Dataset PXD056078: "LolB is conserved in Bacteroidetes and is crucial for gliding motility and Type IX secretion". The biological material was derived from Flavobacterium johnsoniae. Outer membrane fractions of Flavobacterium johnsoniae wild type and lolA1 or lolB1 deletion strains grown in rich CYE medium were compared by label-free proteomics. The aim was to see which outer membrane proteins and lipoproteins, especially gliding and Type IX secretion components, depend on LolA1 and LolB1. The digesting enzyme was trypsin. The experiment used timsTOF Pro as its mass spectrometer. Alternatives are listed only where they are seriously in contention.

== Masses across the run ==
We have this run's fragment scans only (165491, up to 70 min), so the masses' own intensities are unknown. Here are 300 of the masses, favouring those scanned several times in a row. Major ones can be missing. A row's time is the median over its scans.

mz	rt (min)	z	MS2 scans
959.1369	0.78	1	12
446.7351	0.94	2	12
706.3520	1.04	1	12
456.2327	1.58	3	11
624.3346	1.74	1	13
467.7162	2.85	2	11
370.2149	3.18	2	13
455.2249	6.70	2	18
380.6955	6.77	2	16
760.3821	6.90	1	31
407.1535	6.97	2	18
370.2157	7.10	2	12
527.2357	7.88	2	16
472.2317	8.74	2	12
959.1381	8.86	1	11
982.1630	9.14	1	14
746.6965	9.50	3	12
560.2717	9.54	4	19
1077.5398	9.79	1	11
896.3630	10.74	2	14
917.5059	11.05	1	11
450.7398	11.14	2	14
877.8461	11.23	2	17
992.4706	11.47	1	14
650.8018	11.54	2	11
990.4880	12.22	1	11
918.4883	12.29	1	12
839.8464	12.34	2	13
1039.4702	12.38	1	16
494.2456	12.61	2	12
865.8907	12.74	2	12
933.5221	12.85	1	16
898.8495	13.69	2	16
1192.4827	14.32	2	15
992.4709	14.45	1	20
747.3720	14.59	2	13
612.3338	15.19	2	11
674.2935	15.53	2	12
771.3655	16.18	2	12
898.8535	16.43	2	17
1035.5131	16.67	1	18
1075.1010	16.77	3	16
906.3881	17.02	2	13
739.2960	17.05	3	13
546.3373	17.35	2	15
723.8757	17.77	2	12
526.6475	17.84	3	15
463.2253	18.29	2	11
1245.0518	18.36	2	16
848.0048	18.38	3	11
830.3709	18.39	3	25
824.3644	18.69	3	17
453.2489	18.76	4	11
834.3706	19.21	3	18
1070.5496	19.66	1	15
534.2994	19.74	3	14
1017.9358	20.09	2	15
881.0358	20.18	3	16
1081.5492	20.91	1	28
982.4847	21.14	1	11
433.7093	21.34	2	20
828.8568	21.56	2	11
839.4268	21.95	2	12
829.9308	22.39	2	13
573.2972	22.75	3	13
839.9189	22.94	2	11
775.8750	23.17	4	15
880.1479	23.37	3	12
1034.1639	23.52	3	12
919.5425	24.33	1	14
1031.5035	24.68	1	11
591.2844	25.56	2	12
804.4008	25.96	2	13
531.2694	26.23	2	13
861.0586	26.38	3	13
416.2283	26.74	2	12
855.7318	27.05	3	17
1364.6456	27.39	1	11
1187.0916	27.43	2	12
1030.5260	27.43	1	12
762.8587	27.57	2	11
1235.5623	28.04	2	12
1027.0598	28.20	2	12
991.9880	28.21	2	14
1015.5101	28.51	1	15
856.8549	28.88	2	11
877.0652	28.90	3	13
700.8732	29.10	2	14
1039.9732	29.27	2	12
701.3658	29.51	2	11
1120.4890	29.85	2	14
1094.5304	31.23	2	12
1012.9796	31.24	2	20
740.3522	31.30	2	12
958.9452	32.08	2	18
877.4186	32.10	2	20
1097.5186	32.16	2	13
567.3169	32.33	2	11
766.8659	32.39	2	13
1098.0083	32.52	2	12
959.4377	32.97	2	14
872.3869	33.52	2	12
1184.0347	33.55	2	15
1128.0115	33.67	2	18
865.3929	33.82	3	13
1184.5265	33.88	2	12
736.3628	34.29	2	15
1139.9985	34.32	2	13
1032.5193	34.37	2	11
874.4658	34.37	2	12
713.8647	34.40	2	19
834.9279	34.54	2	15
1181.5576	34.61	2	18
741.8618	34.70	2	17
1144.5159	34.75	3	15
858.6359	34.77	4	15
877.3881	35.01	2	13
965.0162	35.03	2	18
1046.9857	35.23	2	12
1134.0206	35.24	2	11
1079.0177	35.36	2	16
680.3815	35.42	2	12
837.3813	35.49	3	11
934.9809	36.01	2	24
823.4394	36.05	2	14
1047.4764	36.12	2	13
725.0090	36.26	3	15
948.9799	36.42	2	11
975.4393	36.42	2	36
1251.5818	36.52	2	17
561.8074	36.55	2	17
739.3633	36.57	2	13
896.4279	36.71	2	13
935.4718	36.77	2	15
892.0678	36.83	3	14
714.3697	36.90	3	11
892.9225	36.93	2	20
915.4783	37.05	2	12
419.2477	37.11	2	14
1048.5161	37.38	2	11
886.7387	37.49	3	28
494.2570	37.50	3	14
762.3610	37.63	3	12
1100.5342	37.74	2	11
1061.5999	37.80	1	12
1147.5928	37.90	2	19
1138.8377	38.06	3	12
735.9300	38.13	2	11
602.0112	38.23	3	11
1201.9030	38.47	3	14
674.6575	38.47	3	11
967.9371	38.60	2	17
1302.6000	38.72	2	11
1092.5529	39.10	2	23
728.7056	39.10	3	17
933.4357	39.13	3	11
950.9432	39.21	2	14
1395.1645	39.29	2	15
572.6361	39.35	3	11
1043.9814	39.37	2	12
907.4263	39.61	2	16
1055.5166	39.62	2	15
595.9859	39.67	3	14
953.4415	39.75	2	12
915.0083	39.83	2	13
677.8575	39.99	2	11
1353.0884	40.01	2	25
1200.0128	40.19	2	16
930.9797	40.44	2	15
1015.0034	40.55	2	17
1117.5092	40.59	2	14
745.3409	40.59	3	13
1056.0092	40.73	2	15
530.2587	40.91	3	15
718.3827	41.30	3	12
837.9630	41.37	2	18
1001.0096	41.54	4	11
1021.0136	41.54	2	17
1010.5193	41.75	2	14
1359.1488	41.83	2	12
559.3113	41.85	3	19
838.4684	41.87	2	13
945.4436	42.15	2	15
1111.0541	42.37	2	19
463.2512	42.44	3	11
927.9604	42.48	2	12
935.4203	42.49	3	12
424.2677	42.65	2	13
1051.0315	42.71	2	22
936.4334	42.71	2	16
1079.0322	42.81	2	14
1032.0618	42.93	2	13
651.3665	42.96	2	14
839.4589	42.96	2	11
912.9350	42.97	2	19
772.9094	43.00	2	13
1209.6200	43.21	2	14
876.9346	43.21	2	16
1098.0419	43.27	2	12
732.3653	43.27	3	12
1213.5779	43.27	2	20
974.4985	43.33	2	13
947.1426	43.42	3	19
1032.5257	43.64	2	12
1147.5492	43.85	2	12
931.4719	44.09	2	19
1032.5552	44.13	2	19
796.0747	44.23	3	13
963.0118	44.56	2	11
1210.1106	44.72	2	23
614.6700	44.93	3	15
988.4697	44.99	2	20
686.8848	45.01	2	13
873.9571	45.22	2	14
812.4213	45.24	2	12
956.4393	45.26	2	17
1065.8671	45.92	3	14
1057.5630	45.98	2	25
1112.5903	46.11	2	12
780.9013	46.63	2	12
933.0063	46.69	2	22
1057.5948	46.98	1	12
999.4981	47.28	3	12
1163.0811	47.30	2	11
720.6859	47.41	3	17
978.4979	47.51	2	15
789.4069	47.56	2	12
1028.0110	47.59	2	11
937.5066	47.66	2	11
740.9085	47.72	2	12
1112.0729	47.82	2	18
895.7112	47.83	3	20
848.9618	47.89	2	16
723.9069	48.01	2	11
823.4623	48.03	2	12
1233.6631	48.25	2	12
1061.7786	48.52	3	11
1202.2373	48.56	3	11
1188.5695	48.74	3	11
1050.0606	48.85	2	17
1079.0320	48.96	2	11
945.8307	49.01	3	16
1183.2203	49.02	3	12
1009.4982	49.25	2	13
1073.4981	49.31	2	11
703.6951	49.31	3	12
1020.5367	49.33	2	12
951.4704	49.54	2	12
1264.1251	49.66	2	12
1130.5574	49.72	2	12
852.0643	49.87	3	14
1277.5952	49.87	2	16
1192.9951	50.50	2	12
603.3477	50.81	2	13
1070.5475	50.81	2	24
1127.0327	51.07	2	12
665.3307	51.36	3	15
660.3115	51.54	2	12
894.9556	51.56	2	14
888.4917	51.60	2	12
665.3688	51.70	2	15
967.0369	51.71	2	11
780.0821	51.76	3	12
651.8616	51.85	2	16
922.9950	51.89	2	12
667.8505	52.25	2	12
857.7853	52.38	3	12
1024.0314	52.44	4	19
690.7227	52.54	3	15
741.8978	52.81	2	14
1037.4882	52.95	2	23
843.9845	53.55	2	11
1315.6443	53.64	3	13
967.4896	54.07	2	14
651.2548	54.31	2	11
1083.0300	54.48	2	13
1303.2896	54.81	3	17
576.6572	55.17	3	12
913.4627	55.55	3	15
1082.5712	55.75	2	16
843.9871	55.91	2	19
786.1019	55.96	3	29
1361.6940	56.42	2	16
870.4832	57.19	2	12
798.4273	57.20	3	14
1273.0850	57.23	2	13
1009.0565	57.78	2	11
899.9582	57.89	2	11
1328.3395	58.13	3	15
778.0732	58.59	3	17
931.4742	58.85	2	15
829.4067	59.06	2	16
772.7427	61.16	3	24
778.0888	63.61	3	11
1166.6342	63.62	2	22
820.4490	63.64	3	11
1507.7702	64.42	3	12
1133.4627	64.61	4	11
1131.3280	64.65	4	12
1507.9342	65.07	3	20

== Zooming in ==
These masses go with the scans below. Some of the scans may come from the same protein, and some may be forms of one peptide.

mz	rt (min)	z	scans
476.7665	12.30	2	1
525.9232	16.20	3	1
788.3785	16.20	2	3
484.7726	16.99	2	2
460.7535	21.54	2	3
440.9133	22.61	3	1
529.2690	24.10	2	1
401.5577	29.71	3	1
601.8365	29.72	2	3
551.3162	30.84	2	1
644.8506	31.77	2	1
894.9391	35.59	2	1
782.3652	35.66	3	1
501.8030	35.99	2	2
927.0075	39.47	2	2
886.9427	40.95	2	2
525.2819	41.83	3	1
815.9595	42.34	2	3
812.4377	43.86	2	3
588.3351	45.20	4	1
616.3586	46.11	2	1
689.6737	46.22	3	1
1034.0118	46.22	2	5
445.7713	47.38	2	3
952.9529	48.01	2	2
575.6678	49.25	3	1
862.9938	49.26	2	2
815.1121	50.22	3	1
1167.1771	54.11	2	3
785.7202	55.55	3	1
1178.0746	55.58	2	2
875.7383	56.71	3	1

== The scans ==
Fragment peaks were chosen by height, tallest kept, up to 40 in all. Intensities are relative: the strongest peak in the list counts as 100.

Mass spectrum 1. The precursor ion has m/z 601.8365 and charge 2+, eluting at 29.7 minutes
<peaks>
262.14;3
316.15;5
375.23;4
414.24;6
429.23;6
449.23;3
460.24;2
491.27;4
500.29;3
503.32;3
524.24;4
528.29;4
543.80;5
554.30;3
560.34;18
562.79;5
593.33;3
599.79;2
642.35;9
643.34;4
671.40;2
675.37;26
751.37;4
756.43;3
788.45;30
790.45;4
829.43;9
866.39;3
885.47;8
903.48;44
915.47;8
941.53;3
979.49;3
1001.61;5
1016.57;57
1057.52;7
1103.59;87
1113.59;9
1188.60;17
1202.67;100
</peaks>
Matched peaks: 262.14 (y2 +DK); 503.32 (y4 +KL); 560.34 (y5 +G); 675.37 (y6 +D); 788.45 (y7 +L); 903.48 (y8 +D); 1016.57 (y9 +L); 1103.59 (y10 +S); 643.34 (b6); 941.53 (b9 +GKL); 885.47 (y8-H2O); 593.33 (parent-NH3 2+); 1202.67 (parent); 316.15 (internal-SLD); 429.23 (internal-SLDL)
Top hit: VSLDLDGKLDK (0.99)
Source protein: TonB-dependent siderophore receptor (Fjoh_3320, A5FEN2)

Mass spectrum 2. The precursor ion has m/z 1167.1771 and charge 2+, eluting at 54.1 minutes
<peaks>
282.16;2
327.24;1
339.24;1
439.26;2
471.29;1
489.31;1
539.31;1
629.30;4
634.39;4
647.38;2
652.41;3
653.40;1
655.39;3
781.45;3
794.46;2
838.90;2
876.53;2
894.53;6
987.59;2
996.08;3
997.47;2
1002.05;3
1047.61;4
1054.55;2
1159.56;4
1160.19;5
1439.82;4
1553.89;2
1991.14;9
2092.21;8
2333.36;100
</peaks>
Matched peaks: 647.38 (y6); 987.59 (y9 +QIV); 1439.82 (y13); 1991.14 (y18); 996.08 (y18 2+); 2092.21 (y19 +T); 652.41 (b6); 781.45 (b7 +E); 894.53 (b8 +I); 471.29 (y4-H2O); 634.39 (b6-H2O); 876.53 (b8-H2O); 2333.36 (parent); 439.26 (internal-PVLE)
Top hit: LQTPVLEIPQNIQIVSAQTLK (0.90)
Source protein: TonB-dependent siderophore receptor (Fjoh_3320, A5FEN2)

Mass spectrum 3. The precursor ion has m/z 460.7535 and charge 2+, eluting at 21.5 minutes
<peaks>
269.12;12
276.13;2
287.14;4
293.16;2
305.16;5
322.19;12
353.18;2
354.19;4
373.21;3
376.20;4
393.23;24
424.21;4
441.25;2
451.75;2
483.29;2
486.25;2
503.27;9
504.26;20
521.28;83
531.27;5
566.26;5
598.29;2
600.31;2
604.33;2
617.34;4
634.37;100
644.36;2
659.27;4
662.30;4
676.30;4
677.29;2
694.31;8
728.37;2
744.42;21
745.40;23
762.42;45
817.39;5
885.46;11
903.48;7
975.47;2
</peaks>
Matched peaks: 322.19 (y2 +FR); 393.23 (y3 +A); 521.28 (y4 +Q); 634.37 (y5 +I); 762.42 (y6 +Q); 287.14 (b3 +GTQ); 305.16 (y2-NH3); 376.20 (y3-NH3); 503.27 (y4-H2O); 504.26 (y4-NH3); 617.34 (y5-NH3); 745.40 (y6-NH3); 269.12 (b3-H2O); 728.37 (b7-H2O); 451.75 (parent-H2O 2+); 441.25 (internal-QIQA)
Top hit: GTQIQAFR (0.99)
Source protein: TonB-dependent siderophore receptor (Fjoh_3320, A5FEN2)

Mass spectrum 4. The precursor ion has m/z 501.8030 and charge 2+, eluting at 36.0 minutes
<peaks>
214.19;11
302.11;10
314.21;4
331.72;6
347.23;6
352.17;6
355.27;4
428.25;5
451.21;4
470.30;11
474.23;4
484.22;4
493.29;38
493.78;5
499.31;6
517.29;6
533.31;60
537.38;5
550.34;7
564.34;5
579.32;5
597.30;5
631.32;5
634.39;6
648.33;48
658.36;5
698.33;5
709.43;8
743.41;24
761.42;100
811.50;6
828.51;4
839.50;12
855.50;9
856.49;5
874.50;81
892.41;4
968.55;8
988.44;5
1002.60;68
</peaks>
Matched peaks: 347.23 (y3 +SLK); 533.31 (y4 +W); 648.33 (y5 +D); 761.42 (y6 +L); 874.50 (y7 +L); 355.27 (b3 +KLL); 470.30 (b4 +D); 743.41 (b6 +WS); 856.49 (b7 +L); 214.19 (a2); 493.29 (parent-NH3 2+); 1002.60 (parent); 302.11 (internal-DW)
Top hit: KLLDWSLK (0.99)
Source protein: Histidine ammonia-lyase (SAMN05444388_101840, A0A1M5HFV4)

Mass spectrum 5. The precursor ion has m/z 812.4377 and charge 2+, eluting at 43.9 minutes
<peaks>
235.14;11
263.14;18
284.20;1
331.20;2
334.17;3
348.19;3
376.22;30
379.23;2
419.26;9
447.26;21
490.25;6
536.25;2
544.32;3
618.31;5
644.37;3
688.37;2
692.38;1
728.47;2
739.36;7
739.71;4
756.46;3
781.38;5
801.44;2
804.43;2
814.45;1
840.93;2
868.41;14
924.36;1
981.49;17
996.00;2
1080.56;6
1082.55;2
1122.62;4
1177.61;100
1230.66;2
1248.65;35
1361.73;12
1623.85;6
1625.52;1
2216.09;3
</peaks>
Matched peaks: 490.25 (y4); 618.31 (y5 +Q); 781.38 (y6 +Y); 868.41 (y7 +S); 981.49 (y8 +I); 1080.56 (y9 +V); 1177.61 (y10 +P); 1248.65 (y11 +A); 1361.73 (y12 +I); 263.14 (b2 +YV); 376.22 (b3 +I); 447.26 (b4 +A); 544.32 (b5 +P); 756.46 (b7 +VI); 235.14 (a2); 419.26 (a4); 728.47 (a7); 284.20 (internal-VIA); 688.37 (internal-PVISYQ)
Top hit: YVIAPVISYQIDDK (0.99)
Source protein: TonB-dependent siderophore receptor (Fjoh_3320, A5FEN2)

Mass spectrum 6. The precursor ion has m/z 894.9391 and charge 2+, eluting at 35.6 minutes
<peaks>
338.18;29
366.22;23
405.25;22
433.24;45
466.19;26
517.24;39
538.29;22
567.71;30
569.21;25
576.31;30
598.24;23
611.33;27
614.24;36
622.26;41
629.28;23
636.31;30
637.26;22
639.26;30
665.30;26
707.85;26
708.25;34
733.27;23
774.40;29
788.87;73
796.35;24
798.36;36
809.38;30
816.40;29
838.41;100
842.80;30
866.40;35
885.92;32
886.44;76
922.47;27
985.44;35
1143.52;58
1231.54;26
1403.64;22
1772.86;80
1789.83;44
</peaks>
Matched peaks: 338.18 (y2 +YR); 985.44 (y8); 1143.52 (y10 +TG); 629.28 (y11 2+ +N); 788.87 (y14 2+ +YGV); 433.24 (b4); 405.25 (a4); 885.92 (parent-H2O 2+); 886.44 (parent-NH3 2+)
Top hit: VIYGVNTGFGPM[Oxidation]AQYR (0.90)
Source protein: Histidine ammonia-lyase (SAMN05444388_101840, A0A1M5HFV4)

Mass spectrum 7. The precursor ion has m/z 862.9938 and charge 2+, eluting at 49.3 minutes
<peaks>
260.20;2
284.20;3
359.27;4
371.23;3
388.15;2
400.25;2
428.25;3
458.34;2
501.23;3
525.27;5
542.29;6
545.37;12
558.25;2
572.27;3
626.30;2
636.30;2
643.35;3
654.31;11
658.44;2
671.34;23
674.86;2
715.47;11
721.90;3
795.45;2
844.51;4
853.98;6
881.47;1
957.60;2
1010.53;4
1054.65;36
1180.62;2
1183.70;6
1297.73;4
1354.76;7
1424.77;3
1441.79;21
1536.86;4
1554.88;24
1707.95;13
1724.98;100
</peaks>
Matched peaks: 260.20 (y2 +LK); 359.27 (y3 +V); 458.34 (y4 +V); 545.37 (y5 +S); 658.44 (y6 +I); 715.47 (y7 +G); 844.51 (y8 +E); 957.60 (y9 +L); 1054.65 (y10 +P); 1183.70 (y11 +E); 1297.73 (y12 +N); 1354.76 (y13 +G); 1441.79 (y14 +S); 1554.88 (y15 +L); 284.20 (b3 +VAL); 371.23 (b4 +S); 428.25 (b5 +G); 542.29 (b6 +N); 671.34 (b7 +E); 881.47 (b9 +PL); 1010.53 (b10 +E); 1180.62 (b12 +GI); 1424.77 (y14-NH3); 1536.86 (y15-H2O); 525.27 (b6-NH3); 654.31 (b7-NH3); 400.25 (a5); 853.98 (parent-H2O 2+); 1724.98 (parent)
Top hit: VALSGNEPLEGISVVLK (0.99)
Source protein: TonB-dependent siderophore receptor (Fjoh_3320, A5FEN2)

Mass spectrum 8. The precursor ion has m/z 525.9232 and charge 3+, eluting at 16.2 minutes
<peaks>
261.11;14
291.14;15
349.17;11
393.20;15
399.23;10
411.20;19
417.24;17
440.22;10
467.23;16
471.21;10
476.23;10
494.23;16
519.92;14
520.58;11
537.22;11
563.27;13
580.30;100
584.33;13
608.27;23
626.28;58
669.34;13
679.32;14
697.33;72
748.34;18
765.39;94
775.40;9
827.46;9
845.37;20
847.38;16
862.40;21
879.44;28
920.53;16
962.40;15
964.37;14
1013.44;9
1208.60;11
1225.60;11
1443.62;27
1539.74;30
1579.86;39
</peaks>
Matched peaks: 417.24 (y3 +EIR); 580.30 (y4 +Y); 765.39 (y6 +GQ); 879.44 (y7 +N); 440.22 (y7 2+); 411.20 (b4); 626.28 (b6 +TN); 697.33 (b7 +A); 349.17 (b7 2+); 399.23 (y3-H2O); 563.27 (y4-NH3); 862.40 (y7-NH3); 467.23 (y8-NH3 2+); 494.23 (b5-H2O); 608.27 (b6-H2O); 679.32 (b7-H2O); 519.92 (parent-H2O 3+)
Top hit: HSSVTNANGQYEIR (0.90)
Source protein: TonB-dependent siderophore receptor (Fjoh_3320, A5FEN2)

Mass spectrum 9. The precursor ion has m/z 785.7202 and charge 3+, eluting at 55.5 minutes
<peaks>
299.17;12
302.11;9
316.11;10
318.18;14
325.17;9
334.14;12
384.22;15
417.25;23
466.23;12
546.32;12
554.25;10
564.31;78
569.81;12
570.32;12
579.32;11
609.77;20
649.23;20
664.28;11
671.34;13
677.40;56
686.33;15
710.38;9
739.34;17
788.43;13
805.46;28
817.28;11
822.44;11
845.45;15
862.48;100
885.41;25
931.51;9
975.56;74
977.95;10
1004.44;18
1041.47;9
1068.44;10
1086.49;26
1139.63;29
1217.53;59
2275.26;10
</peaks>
Matched peaks: 318.18 (y3 +NGK); 417.25 (y4 +V); 564.31 (y5 +F); 677.40 (y6 +I); 805.46 (y7 +Q); 862.48 (y8 +G); 975.56 (y9 +L); 569.81 (y10 2+ +Y); 384.22 (b4); 885.41 (b8); 1086.49 (b10 +SN); 1217.53 (b11 +M); 788.43 (y7-NH3); 845.45 (y8-NH3); 977.95 (y17-NH3 2+); 739.34 (b7-NH3); 299.17 (internal-LGQ); 302.11 (internal-WD); 316.11 (internal-DAE)
Top hit: NVGIWDAESNMYLGQIFVNGK (0.99)
Source protein: TonB-dependent siderophore receptor (Fjoh_3320, A5FEN2)

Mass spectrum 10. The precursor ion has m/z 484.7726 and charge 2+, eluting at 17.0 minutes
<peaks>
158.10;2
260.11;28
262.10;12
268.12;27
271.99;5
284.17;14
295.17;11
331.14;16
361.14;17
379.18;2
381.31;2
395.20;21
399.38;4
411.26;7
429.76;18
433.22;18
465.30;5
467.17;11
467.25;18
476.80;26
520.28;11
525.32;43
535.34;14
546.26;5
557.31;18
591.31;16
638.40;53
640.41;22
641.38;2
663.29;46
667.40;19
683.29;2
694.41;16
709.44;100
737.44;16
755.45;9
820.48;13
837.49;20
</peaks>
Matched peaks: 284.17 (y2 +HK); 525.32 (y4 +LQ); 638.40 (y5 +L); 709.44 (y6 +A); 837.49 (y7 +Q); 260.11 (b2 +MQ); 557.31 (b5 +ALL); 395.20 (y3-NH3); 820.48 (y7-NH3)
Top hit: MQALLQHK (0.99)
Source protein: Uncharacterized protein (Fjoh_4367, A5FBP1)

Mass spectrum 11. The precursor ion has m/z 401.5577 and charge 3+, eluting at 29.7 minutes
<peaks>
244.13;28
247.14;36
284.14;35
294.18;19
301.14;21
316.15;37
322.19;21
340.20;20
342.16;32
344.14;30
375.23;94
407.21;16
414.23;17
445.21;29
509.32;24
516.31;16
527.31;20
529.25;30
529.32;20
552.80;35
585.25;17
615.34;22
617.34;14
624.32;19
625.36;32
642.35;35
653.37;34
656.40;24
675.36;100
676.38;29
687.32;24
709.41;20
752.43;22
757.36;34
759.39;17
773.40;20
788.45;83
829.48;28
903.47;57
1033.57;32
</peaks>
The same neutral mass as scan 1, at another charge and at about the same time. Recurring here: that scan's y6, y7 and y8.
Matched peaks: 375.23 (y3 +LDK); 675.36 (y6 +DGK); 788.45 (y7 +L); 903.47 (y8 +D); 244.13 (y2-H2O); 316.15 (internal-SLD); 344.14 (internal-DLD); 414.23 (internal-LDGK)
Top hit: VSLDLDGKLDK (0.90)
Source protein: TonB-dependent siderophore receptor (Fjoh_3320, A5FEN2)

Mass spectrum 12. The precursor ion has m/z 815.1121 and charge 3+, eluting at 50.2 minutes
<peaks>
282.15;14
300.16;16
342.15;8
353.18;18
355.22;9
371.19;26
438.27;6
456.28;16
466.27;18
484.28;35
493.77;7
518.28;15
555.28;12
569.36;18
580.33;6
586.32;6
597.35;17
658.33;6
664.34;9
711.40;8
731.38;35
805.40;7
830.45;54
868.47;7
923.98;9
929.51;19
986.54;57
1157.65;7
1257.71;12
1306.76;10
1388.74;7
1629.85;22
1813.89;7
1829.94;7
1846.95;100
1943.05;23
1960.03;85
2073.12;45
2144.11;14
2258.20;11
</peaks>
Matched peaks: 518.28 (y4); 731.38 (y6 +NV); 830.45 (y7 +V); 929.51 (y8 +V); 986.54 (y9 +G); 493.77 (y9 2+); 1257.71 (y12 +TGI); 1388.74 (y13 +M); 1846.95 (y18); 923.98 (y18 2+); 1960.03 (y19 +I); 2073.12 (y20 +L); 300.16 (b3 +EGL); 371.19 (b4 +A); 484.28 (b5 +L); 597.35 (b6 +I); 711.40 (b7 +N); 1829.94 (y18-NH3); 282.15 (b3-H2O); 353.18 (b4-H2O); 466.27 (b5-H2O); 456.28 (a5)
Top hit: EGLALINGTSVMTGIGVVNVYHAK (0.99)
Source protein: Histidine ammonia-lyase (SAMN05444388_101840, A0A1M5HFV4)

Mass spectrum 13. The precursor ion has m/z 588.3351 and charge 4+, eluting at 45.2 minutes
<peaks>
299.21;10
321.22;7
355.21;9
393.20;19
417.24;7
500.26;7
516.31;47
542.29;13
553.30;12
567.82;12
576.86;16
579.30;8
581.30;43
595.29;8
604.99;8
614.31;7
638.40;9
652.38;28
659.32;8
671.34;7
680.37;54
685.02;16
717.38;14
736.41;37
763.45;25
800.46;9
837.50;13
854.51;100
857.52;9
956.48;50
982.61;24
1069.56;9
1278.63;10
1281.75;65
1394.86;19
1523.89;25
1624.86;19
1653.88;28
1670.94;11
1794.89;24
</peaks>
Matched peaks: 417.24 (y3 +EIR); 516.31 (y4 +V); 854.51 (y7 +PIQ); 982.61 (y8 +K); 576.86 (y10 2+ +GL); 1281.75 (y11 +E); 1523.89 (y13 +EI); 1670.94 (y14 +F); 355.21 (b3 +RPT); 581.30 (b5 +PE); 680.37 (b6 +V); 956.48 (b8 +FE); 1069.56 (b9 +I); 652.38 (a6); 299.21 (internal-GLK); 671.34 (internal-PTPEVF)
Top hit: RPTPEVFEIEGLKPIQVEIR (0.99)
Source protein: Histidine ammonia-lyase (SAMN05444388_101840, A0A1M5HFV4)

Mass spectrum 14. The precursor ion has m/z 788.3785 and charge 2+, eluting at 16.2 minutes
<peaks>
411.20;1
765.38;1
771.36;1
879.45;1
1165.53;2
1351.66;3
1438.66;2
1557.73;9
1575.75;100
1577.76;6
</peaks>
Same neutral mass as scan 8, in a different charge state and at about the same time. The peaks in common include scan 8's b4, y6 and y7.
Matched peaks: 765.38 (y6); 879.45 (y7 +N); 1351.66 (y12); 411.20 (b4); 1575.75 (parent)
Top hit: HSSVTNANGQYEIR (0.90)
Source protein: TonB-dependent siderophore receptor (Fjoh_3320, A5FEN2)

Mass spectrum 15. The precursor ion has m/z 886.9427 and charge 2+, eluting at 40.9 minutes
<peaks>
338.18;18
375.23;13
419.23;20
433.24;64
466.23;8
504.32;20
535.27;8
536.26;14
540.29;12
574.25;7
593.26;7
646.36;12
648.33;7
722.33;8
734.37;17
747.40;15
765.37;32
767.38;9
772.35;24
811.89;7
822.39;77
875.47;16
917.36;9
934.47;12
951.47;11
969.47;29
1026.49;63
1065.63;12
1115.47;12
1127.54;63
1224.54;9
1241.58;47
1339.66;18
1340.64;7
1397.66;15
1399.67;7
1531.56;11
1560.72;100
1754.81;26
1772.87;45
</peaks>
Relative to scan 6, the neutral mass is about 15.99 Da lighter. Shared peaks include scan 6's b4 and y2. Shifted by that mass: that scan's y10 to 1127.54.
Matched peaks: 338.18 (y2 +YR); 765.37 (y6); 822.39 (y7 +G); 969.47 (y8 +F); 1026.49 (y9 +G); 1127.54 (y10 +T); 1241.58 (y11 +N); 1340.64 (y12 +V); 1397.66 (y13 +G); 1560.72 (y14 +Y); 433.24 (b4); 646.36 (b6 +VN); 747.40 (b7 +T); 1224.54 (y11-NH3); 772.35 (y14-NH3 2+); 934.47 (b9-NH3); 1772.87 (parent)
Top hit: VIYGVNTGFGPMAQYR (0.99)
Source protein: Histidine ammonia-lyase (SAMN05444388_101840, A0A1M5HFV4)

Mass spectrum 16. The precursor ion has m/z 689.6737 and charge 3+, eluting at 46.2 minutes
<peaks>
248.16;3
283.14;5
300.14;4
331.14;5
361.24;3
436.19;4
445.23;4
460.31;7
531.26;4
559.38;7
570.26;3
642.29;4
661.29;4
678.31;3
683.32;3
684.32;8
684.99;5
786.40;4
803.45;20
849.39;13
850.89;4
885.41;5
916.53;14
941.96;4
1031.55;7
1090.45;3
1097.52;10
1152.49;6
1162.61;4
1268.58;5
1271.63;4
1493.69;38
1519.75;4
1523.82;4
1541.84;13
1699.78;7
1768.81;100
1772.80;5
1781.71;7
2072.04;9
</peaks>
Matched peaks: 248.16 (y2 +TK); 361.24 (y3 +I); 460.31 (y4 +V); 559.38 (y5 +V); 803.45 (y7 +DE); 916.53 (y8 +L); 1031.55 (y9 +D); 678.31 (b6); 1271.63 (y11-NH3); 331.14 (b3-H2O); 531.26 (b5-H2O); 661.29 (b6-NH3)
Top hit: NFSLSETQEDLDEVVITK (0.90)
Source protein: TonB-dependent siderophore receptor (Fjoh_3320, A5FEN2)

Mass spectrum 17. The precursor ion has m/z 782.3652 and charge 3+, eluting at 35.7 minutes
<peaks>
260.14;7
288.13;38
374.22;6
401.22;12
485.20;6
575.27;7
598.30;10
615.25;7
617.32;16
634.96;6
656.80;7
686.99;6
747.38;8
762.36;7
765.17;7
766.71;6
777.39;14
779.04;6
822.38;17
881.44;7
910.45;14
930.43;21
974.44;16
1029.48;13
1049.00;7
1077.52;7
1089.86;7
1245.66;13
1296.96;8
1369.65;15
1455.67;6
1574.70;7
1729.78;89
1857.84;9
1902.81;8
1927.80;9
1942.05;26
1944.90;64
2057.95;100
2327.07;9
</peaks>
Matched peaks: 1369.65 (y12); 1729.78 (y15 +SSW); 1857.84 (y16 +Q); 1944.90 (y17 +S); 2057.95 (y18 +L); 1029.48 (y18 2+); 288.13 (b2 +TW); 401.22 (b3 +L); 598.30 (b5-H2O); 260.14 (a2)
Top hit: TWLSQSSWGDTQEDTHITPR (0.85)
Source protein: TonB-dependent siderophore receptor (Fjoh_3320, A5FEN2)

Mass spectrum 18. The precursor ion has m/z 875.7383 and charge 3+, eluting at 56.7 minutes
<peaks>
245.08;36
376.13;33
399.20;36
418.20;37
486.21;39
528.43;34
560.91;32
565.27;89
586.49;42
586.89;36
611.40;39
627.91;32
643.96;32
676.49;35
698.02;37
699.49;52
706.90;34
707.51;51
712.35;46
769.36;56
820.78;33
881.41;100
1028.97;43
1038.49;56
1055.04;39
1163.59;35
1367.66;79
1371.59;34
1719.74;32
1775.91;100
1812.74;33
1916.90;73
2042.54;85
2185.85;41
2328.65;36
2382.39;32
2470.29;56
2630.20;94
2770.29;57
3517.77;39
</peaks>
Matched peaks: 418.20 (y3 +ENR); 565.27 (y4 +F); 769.36 (y6 +GF); 1367.66 (y11)
Top hit: AGGIMSSEYAAGYIQDELGFFENR (0.60)
Source protein: TonB-dependent siderophore receptor (Fjoh_3320, A5FEN2), if the peptide is right

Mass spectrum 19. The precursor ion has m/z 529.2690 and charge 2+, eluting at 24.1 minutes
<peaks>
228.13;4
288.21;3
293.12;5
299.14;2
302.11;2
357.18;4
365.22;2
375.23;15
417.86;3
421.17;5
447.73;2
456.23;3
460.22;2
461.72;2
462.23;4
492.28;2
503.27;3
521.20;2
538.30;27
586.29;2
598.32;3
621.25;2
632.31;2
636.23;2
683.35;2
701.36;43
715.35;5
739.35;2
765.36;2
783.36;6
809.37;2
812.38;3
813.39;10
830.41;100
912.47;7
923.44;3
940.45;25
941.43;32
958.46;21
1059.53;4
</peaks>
Matched peaks: 288.21 (y2 +LR); 375.23 (y3 +S); 538.30 (y4 +Y); 701.36 (y5 +Y); 830.41 (y6 +E); 958.46 (y7 +Q); 228.13 (b2 +VQ); 357.18 (b3 +E); 683.35 (y5-H2O); 812.38 (y6-H2O); 813.39 (y6-NH3); 940.45 (y7-H2O); 941.43 (y7-NH3); 293.12 (internal-EY); 421.17 (internal-QEY)
Top hit: VQEYYSLR (0.99)
Source protein: Histidine ammonia-lyase (SAMN05444388_101840, A0A1M5HFV4)

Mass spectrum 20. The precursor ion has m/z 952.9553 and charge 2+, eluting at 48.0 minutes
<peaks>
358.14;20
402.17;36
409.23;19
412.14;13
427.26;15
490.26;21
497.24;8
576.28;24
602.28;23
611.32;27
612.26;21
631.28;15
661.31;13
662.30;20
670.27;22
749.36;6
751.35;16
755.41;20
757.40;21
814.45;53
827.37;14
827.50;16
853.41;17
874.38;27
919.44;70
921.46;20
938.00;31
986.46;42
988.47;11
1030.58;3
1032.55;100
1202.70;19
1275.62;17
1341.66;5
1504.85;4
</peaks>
Matched peaks: 662.30 (y6); 749.36 (y7 +S); 919.44 (y9 +GL); 1032.55 (y10 +L); 1275.62 (y12 +GW); 986.46 (b9); 497.24 (b5-H2O); 612.26 (b6-H2O); 670.27 (b7-NH3)
Top hit: SDQALDGWLGLSSDDGIR (0.90)
Source protein: Glycoside hydrolase family 3 (BKM63_11315, A0A1J7BU29)

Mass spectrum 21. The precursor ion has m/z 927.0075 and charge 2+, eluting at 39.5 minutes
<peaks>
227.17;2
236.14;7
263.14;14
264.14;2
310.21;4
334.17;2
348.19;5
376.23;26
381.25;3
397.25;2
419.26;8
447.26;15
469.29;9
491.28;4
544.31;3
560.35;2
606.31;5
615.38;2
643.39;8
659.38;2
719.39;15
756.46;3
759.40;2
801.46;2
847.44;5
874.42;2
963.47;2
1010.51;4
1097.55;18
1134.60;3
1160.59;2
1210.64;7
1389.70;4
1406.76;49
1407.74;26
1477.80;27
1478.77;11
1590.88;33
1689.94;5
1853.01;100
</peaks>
Compared with scan 5, this peptide measures about 229.14 Da heavier. Recurring here: scan 5's b2, b3, b4, b5 and b7. Shifted by that mass: scan 5's y4 to 719.39 (y6 here), y5 to 847.44 (y7 here), y6 to 1010.51 (y8 here), y7 to 1097.55 (y9 here), y8 to 1210.64 (y10 here).
Matched peaks: 491.28 (y4); 606.31 (y5 +D); 719.39 (y6 +I); 847.44 (y7 +Q); 1010.51 (y8 +Y); 1097.55 (y9 +S); 1210.64 (y10 +I); 1406.76 (y12 +PV); 1477.80 (y13 +A); 1590.88 (y14 +I); 1689.94 (y15 +V); 263.14 (b2 +YV); 376.23 (b3 +I); 447.26 (b4 +A); 544.31 (b5 +P); 643.39 (b6 +V); 756.46 (b7 +I); 1134.60 (b10 +SYQ); 1389.70 (y12-NH3); 1853.01 (parent); 381.25 (internal-VIAP)
Top hit: YVIAPVISYQIDDKTK (0.99)
Source protein: TonB-dependent siderophore receptor (Fjoh_3320, A5FEN2)

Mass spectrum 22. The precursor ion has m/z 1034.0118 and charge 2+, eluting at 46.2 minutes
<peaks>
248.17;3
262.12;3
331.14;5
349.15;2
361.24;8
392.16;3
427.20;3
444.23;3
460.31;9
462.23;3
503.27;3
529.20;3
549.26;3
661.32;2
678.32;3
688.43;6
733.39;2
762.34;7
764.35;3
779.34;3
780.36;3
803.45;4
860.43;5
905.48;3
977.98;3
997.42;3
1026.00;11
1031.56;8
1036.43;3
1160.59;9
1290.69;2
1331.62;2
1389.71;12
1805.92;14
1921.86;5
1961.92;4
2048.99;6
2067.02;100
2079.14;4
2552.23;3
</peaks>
The same neutral mass as scan 16, in a different charge state and at about the same time. The peaks in common include scan 16's b6, y3, y4, y7 and y9.
Matched peaks: 361.24 (y3 +ITK); 460.31 (y4 +V); 688.43 (y6 +EV); 803.45 (y7 +D); 1031.56 (y9 +DL); 1160.59 (y10 +E); 1389.71 (y12 +TQ); 1805.92 (y16); 262.12 (b2 +NF); 349.15 (b3 +S); 462.23 (b4 +L); 549.26 (b5 +S); 678.32 (b6 +E); 779.34 (b7 +T); 331.14 (b3-H2O); 444.23 (b4-H2O); 762.34 (b7-NH3); 2067.02 (parent)
Top hit: NFSLSETQEDLDEVVITK (0.99)
Source protein: TonB-dependent siderophore receptor (Fjoh_3320, A5FEN2)

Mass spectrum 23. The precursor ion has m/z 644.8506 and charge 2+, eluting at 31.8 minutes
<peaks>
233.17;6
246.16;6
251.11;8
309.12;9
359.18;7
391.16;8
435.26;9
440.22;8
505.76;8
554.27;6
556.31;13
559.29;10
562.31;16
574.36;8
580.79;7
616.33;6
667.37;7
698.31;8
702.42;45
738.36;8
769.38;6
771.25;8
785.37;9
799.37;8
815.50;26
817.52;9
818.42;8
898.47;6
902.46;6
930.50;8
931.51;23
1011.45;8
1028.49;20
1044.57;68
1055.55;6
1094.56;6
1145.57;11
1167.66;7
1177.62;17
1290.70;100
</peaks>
Matched peaks: 574.36 (y5); 702.42 (y6 +Q); 815.50 (y7 +L); 1044.57 (y9 +ND); 359.18 (b3 +MIN); 698.31 (b6-NH3); 799.37 (b7-NH3)
Top hit: MINDLQTNVIK (0.99)
Source protein: Glycoside hydrolase family 3 (BKM63_11315, A0A1J7BU29)

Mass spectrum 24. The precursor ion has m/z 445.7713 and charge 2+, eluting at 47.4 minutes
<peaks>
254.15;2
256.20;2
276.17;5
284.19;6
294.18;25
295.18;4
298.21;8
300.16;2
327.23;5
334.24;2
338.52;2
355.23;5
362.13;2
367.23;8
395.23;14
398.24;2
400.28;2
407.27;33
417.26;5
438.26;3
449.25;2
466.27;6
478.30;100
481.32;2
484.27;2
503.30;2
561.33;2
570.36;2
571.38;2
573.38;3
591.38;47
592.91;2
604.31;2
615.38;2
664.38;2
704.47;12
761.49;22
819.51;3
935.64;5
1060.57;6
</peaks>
Matched peaks: 407.27 (y3 +FIK); 478.30 (y4 +A); 591.38 (y5 +L); 761.49 (y7 +IG); 300.16 (b3 +EIG); 484.27 (b5 +LA); 395.23 (b4-H2O); 466.27 (b5-H2O); 284.19 (internal-IGL); 355.23 (internal-IGLA)
Top hit: EIGLAFIK (0.70); else EGILAFIK (0.20); else EIGLAIFK (0.05)
Source protein: Glycoside hydrolase family 3 (BKM63_11315, A0A1J7BU29), if the peptide is right

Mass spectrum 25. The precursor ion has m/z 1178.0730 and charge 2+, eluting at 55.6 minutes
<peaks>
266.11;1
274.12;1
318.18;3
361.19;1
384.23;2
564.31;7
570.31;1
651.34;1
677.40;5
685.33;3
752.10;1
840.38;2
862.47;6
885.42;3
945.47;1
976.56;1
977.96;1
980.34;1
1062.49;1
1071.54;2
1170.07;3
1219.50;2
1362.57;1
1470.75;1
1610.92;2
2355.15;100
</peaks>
Same neutral mass as scan 9, at another charge and at about the same time. Recurring here: that scan's b8, y3, y5, y6 and y8.
Matched peaks: 318.18 (y3 +NGK); 564.31 (y5 +FV); 677.40 (y6 +I); 862.47 (y8 +GQ); 1470.75 (y13); 1071.54 (y19 2+); 384.23 (b4); 570.31 (b5 +W); 685.33 (b6 +D); 885.42 (b8 +AE); 977.96 (y17-NH3 2+); 1362.57 (b12-H2O); 2355.15 (parent); 361.19 (internal-FVN)
Top hit: NVGIWDAESNMYLGQIFVNGK (0.90)
Source protein: TonB-dependent siderophore receptor (Fjoh_3320, A5FEN2)

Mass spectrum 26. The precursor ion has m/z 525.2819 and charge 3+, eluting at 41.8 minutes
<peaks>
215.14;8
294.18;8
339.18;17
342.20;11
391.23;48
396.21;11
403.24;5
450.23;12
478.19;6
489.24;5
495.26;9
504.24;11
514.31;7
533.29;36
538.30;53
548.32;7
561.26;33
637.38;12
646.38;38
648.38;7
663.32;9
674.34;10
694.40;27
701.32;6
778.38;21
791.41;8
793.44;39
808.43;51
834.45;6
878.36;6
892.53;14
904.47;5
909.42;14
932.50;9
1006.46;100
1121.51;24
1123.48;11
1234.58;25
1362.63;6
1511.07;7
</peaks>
Matched peaks: 548.32 (y4); 778.38 (y6 +DD); 909.42 (y7 +M); 1006.46 (y8 +P); 1121.51 (y9 +D); 561.26 (y9 2+); 1234.58 (y10 +I); 674.34 (y11 2+ +L); 342.20 (internal-LID)
Top hit: ILLIDPMDDKLC[Carbamidomethyl]K (0.99)
Source protein: Uncharacterized protein (Fjoh_4367, A5FBP1)
Further peaks fit a co-eluting peptide: ELNGVFPFK [z=2] - 294.18 (y2); 391.23 (y3); 538.30 (y4); 637.38 (y5); 694.40 (y6); 808.43 (y7)

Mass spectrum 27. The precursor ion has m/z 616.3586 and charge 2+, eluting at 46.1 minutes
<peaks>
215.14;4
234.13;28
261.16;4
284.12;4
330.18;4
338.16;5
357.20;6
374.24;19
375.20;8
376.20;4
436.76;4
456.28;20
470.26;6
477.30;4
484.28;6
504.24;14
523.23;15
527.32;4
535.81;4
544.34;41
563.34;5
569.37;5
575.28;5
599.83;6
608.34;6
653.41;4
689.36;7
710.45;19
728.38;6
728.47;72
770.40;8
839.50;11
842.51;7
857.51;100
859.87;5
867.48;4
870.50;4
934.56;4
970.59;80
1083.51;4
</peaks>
Matched peaks: 261.16 (y2 +NK); 374.24 (y3 +I); 544.34 (y5 +GI); 728.47 (y7 +IA); 857.51 (y8 +E); 970.59 (y9 +I); 375.20 (b3 +NFI); 504.24 (b4 +E); 527.32 (y5-NH3); 839.50 (y8-H2O); 357.20 (b3-H2O); 234.13 (a2)
Top hit: NFIEIAGIINK (0.99)
Source protein: Uncharacterized protein (Fjoh_4367, A5FBP1)

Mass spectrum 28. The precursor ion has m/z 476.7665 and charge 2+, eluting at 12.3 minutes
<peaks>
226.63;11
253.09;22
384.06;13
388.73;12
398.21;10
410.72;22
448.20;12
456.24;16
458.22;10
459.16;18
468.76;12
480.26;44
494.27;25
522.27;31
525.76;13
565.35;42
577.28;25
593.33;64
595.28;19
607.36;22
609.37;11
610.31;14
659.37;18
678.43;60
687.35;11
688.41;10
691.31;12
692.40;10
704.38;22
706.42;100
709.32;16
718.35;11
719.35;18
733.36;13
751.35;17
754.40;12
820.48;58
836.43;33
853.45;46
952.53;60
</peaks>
Matched peaks: 853.45 (y7); 480.26 (b4); 593.33 (b5 +L); 706.42 (b6 +I); 836.43 (y7-NH3); 688.41 (b6-H2O); 565.35 (a5); 678.43 (a6); 494.27 (internal-KDHL)
Top hit: VKDHLINN (0.99)
Source protein: Histidine ammonia-lyase (SAMN05444388_101840, A0A1M5HFV4)

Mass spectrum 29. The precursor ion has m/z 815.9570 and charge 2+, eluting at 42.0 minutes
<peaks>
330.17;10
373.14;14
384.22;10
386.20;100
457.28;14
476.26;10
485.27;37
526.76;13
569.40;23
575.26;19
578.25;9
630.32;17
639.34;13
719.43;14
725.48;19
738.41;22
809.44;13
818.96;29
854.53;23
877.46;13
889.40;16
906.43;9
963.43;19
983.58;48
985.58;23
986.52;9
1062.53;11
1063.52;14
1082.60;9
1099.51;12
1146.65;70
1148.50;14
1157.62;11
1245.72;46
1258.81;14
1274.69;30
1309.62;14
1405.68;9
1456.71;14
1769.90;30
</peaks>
Matched peaks: 569.40 (y5); 725.48 (y7 +GV); 854.53 (y8 +E); 983.58 (y9 +E); 1146.65 (y10 +Y); 1245.72 (y11 +V); 386.20 (b4); 485.27 (b5 +V); 906.43 (b8 +YEE); 963.43 (b9 +G); 1062.53 (b10 +V); 630.32 (b6-H2O); 889.40 (b8-NH3); 457.28 (a5); 384.22 (internal-ANVV); 476.26 (internal-NVVY)
Top hit: TANVVYEEGVPLIVK (0.99)
Source protein: Glycoside hydrolase family 3 (BKM63_11315, A0A1J7BU29)

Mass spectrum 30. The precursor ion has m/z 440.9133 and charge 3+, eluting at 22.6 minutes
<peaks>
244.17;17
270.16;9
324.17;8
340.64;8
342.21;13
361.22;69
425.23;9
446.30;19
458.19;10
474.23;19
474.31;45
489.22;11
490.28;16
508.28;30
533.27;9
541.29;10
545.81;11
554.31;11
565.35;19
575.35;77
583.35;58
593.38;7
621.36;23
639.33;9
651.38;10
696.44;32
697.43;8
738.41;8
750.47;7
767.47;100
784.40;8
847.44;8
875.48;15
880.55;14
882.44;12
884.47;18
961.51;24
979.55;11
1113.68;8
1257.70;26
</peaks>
Matched peaks: 361.22 (y3 +SVR); 474.31 (y4 +I); 575.35 (y5 +T); 738.41 (y6 +Y); 554.31 (y10 2+); 342.21 (b3 +NVK); 847.44 (b8); 961.51 (y9-H2O)
Top hit: NVKPGSYTISVR (0.99)
Source protein: TonB-dependent siderophore receptor (Fjoh_3320, A5FEN2)

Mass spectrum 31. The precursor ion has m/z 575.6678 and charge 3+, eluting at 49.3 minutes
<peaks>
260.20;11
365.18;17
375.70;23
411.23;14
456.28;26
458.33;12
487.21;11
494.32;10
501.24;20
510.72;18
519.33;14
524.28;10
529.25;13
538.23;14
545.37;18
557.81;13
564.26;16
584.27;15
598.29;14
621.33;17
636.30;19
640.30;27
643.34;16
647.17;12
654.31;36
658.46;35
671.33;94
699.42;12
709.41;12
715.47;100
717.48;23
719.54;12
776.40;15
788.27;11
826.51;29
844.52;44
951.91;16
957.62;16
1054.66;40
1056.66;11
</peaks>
The same neutral mass as scan 7, at another charge and at about the same time. The peaks in common include scan 7's y2, y4, y5, y6, y7, y8, y9 and y10.
Matched peaks: 260.20 (y2 +LK); 458.33 (y4 +VV); 545.37 (y5 +S); 658.46 (y6 +I); 715.47 (y7 +G); 844.52 (y8 +E); 957.62 (y9 +L); 1054.66 (y10 +P); 671.33 (b7); 826.51 (y8-H2O); 524.28 (b6-H2O); 654.31 (b7-NH3); 643.34 (a7)
Top hit: VALSGNEPLEGISVVLK (0.99)
Source protein: TonB-dependent siderophore receptor (Fjoh_3320, A5FEN2)

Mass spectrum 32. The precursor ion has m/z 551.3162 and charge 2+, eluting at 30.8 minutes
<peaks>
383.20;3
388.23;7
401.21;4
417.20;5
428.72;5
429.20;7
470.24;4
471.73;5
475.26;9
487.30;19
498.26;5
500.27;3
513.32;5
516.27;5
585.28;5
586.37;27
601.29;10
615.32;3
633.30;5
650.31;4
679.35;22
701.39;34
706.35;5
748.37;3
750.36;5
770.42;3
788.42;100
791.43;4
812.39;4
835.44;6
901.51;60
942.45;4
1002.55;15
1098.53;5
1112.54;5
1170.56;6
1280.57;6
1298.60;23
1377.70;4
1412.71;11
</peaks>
Matched peaks: 388.23 (y3 +VNR); 487.30 (y4 +V); 586.37 (y5 +V); 701.39 (y6 +D); 788.42 (y7 +S); 901.51 (y8 +I); 1002.55 (y9 +T); 516.27 (b5); 615.32 (b6 +V); 770.42 (y7-H2O); 498.26 (b5-H2O)
Top hit: VTISDVVVNR (0.99)
Source protein: Histidine ammonia-lyase (SAMN05444388_101840, A0A1M5HFV4)

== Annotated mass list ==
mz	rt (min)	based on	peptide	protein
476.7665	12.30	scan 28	VKDHLINN	Histidine ammonia-lyase (A0A1M5HFV4)
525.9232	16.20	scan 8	HSSVTNANGQYEIR	TonB-dependent siderophore receptor (A5FEN2)
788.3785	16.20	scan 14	HSSVTNANGQYEIR	TonB-dependent siderophore receptor (A5FEN2)
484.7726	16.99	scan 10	MQALLQHK	Uncharacterized protein (A5FBP1)
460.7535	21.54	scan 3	GTQIQAFR	TonB-dependent siderophore receptor (A5FEN2)
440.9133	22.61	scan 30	NVKPGSYTISVR	TonB-dependent siderophore receptor (A5FEN2)
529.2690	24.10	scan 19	VQEYYSLR	Histidine ammonia-lyase (A0A1M5HFV4)
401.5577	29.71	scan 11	VSLDLDGKLDK	TonB-dependent siderophore receptor (A5FEN2)
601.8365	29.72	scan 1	VSLDLDGKLDK	TonB-dependent siderophore receptor (A5FEN2)
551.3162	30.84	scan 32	VTISDVVVNR	Histidine ammonia-lyase (A0A1M5HFV4)
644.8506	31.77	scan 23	MINDLQTNVIK	Glycoside hydrolase family 3 (A0A1J7BU29)
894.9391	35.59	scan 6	VIYGVNTGFGPM[Oxidation]AQYR	Histidine ammonia-lyase (A0A1M5HFV4)
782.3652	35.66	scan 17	TWLSQSSWGDTQEDTHITPR	TonB-dependent siderophore receptor (A5FEN2)
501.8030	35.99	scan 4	KLLDWSLK	Histidine ammonia-lyase (A0A1M5HFV4)
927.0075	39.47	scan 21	YVIAPVISYQIDDKTK	TonB-dependent siderophore receptor (A5FEN2)
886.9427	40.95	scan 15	VIYGVNTGFGPMAQYR	Histidine ammonia-lyase (A0A1M5HFV4)
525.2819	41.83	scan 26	ILLIDPMDDKLC[Carbamidomethyl]K	Uncharacterized protein (A5FBP1)
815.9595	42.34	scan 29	TANVVYEEGVPLIVK	Glycoside hydrolase family 3 (A0A1J7BU29)
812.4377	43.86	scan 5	YVIAPVISYQIDDK	TonB-dependent siderophore receptor (A5FEN2)
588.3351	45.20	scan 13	RPTPEVFEIEGLKPIQVEIR	Histidine ammonia-lyase (A0A1M5HFV4)
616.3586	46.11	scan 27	NFIEIAGIINK	Uncharacterized protein (A5FBP1)
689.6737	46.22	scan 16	NFSLSETQEDLDEVVITK	TonB-dependent siderophore receptor (A5FEN2)
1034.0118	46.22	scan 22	NFSLSETQEDLDEVVITK	TonB-dependent siderophore receptor (A5FEN2)
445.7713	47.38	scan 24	EIGLAFIK (uncertain)	Glycoside hydrolase family 3 (A0A1J7BU29), if the peptide is right
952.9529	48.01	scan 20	SDQALDGWLGLSSDDGIR	Glycoside hydrolase family 3 (A0A1J7BU29)
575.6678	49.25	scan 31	VALSGNEPLEGISVVLK	TonB-dependent siderophore receptor (A5FEN2)
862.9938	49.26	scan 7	VALSGNEPLEGISVVLK	TonB-dependent siderophore receptor (A5FEN2)
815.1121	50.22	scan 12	EGLALINGTSVMTGIGVVNVYHAK	Histidine ammonia-lyase (A0A1M5HFV4)
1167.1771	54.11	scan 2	LQTPVLEIPQNIQIVSAQTLK	TonB-dependent siderophore receptor (A5FEN2)
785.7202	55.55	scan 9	NVGIWDAESNMYLGQIFVNGK	TonB-dependent siderophore receptor (A5FEN2)
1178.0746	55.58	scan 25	NVGIWDAESNMYLGQIFVNGK	TonB-dependent siderophore receptor (A5FEN2)
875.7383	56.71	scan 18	AGGIMSSEYAAGYIQDELGFFENR (uncertain)	TonB-dependent siderophore receptor (A5FEN2), if the peptide is right

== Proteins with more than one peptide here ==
- Scans 1, 2, 3, 5, 7, 8, 9, 11, 14, 16, 17, 21, 22, 25, 30 and 31: 11 peptides of TonB-dependent siderophore receptor (Fjoh_3320, A5FEN2). These scans cover residues 33-49, 53-78, 100-117, 131-151, 186-193, 263-273, 300-315, 427-447 and 545-564 of its 807 residues. Scan 18 may belong here too.
- Scans 4, 6, 12, 13, 15, 19, 28 and 32: 7 peptides of Histidine ammonia-lyase (SAMN05444388_101840, A0A1M5HFV4). These scans cover residues 23-32, 48-63, 166-217, 284-291 and 499-506 of its 506 residues.
- Scans 10, 26 and 27: 3 peptides of Uncharacterized protein (Fjoh_4367, A5FBP1). These scans cover residues 1-8, 139-151 and 289-299 of its 305 residues.
- Scans 20, 23 and 29: 3 peptides of Glycoside hydrolase family 3 (BKM63_11315, A0A1J7BU29). These scans cover residues 99-109, 465-479 and 548-565 of its 886 residues. Scan 24 may belong here too.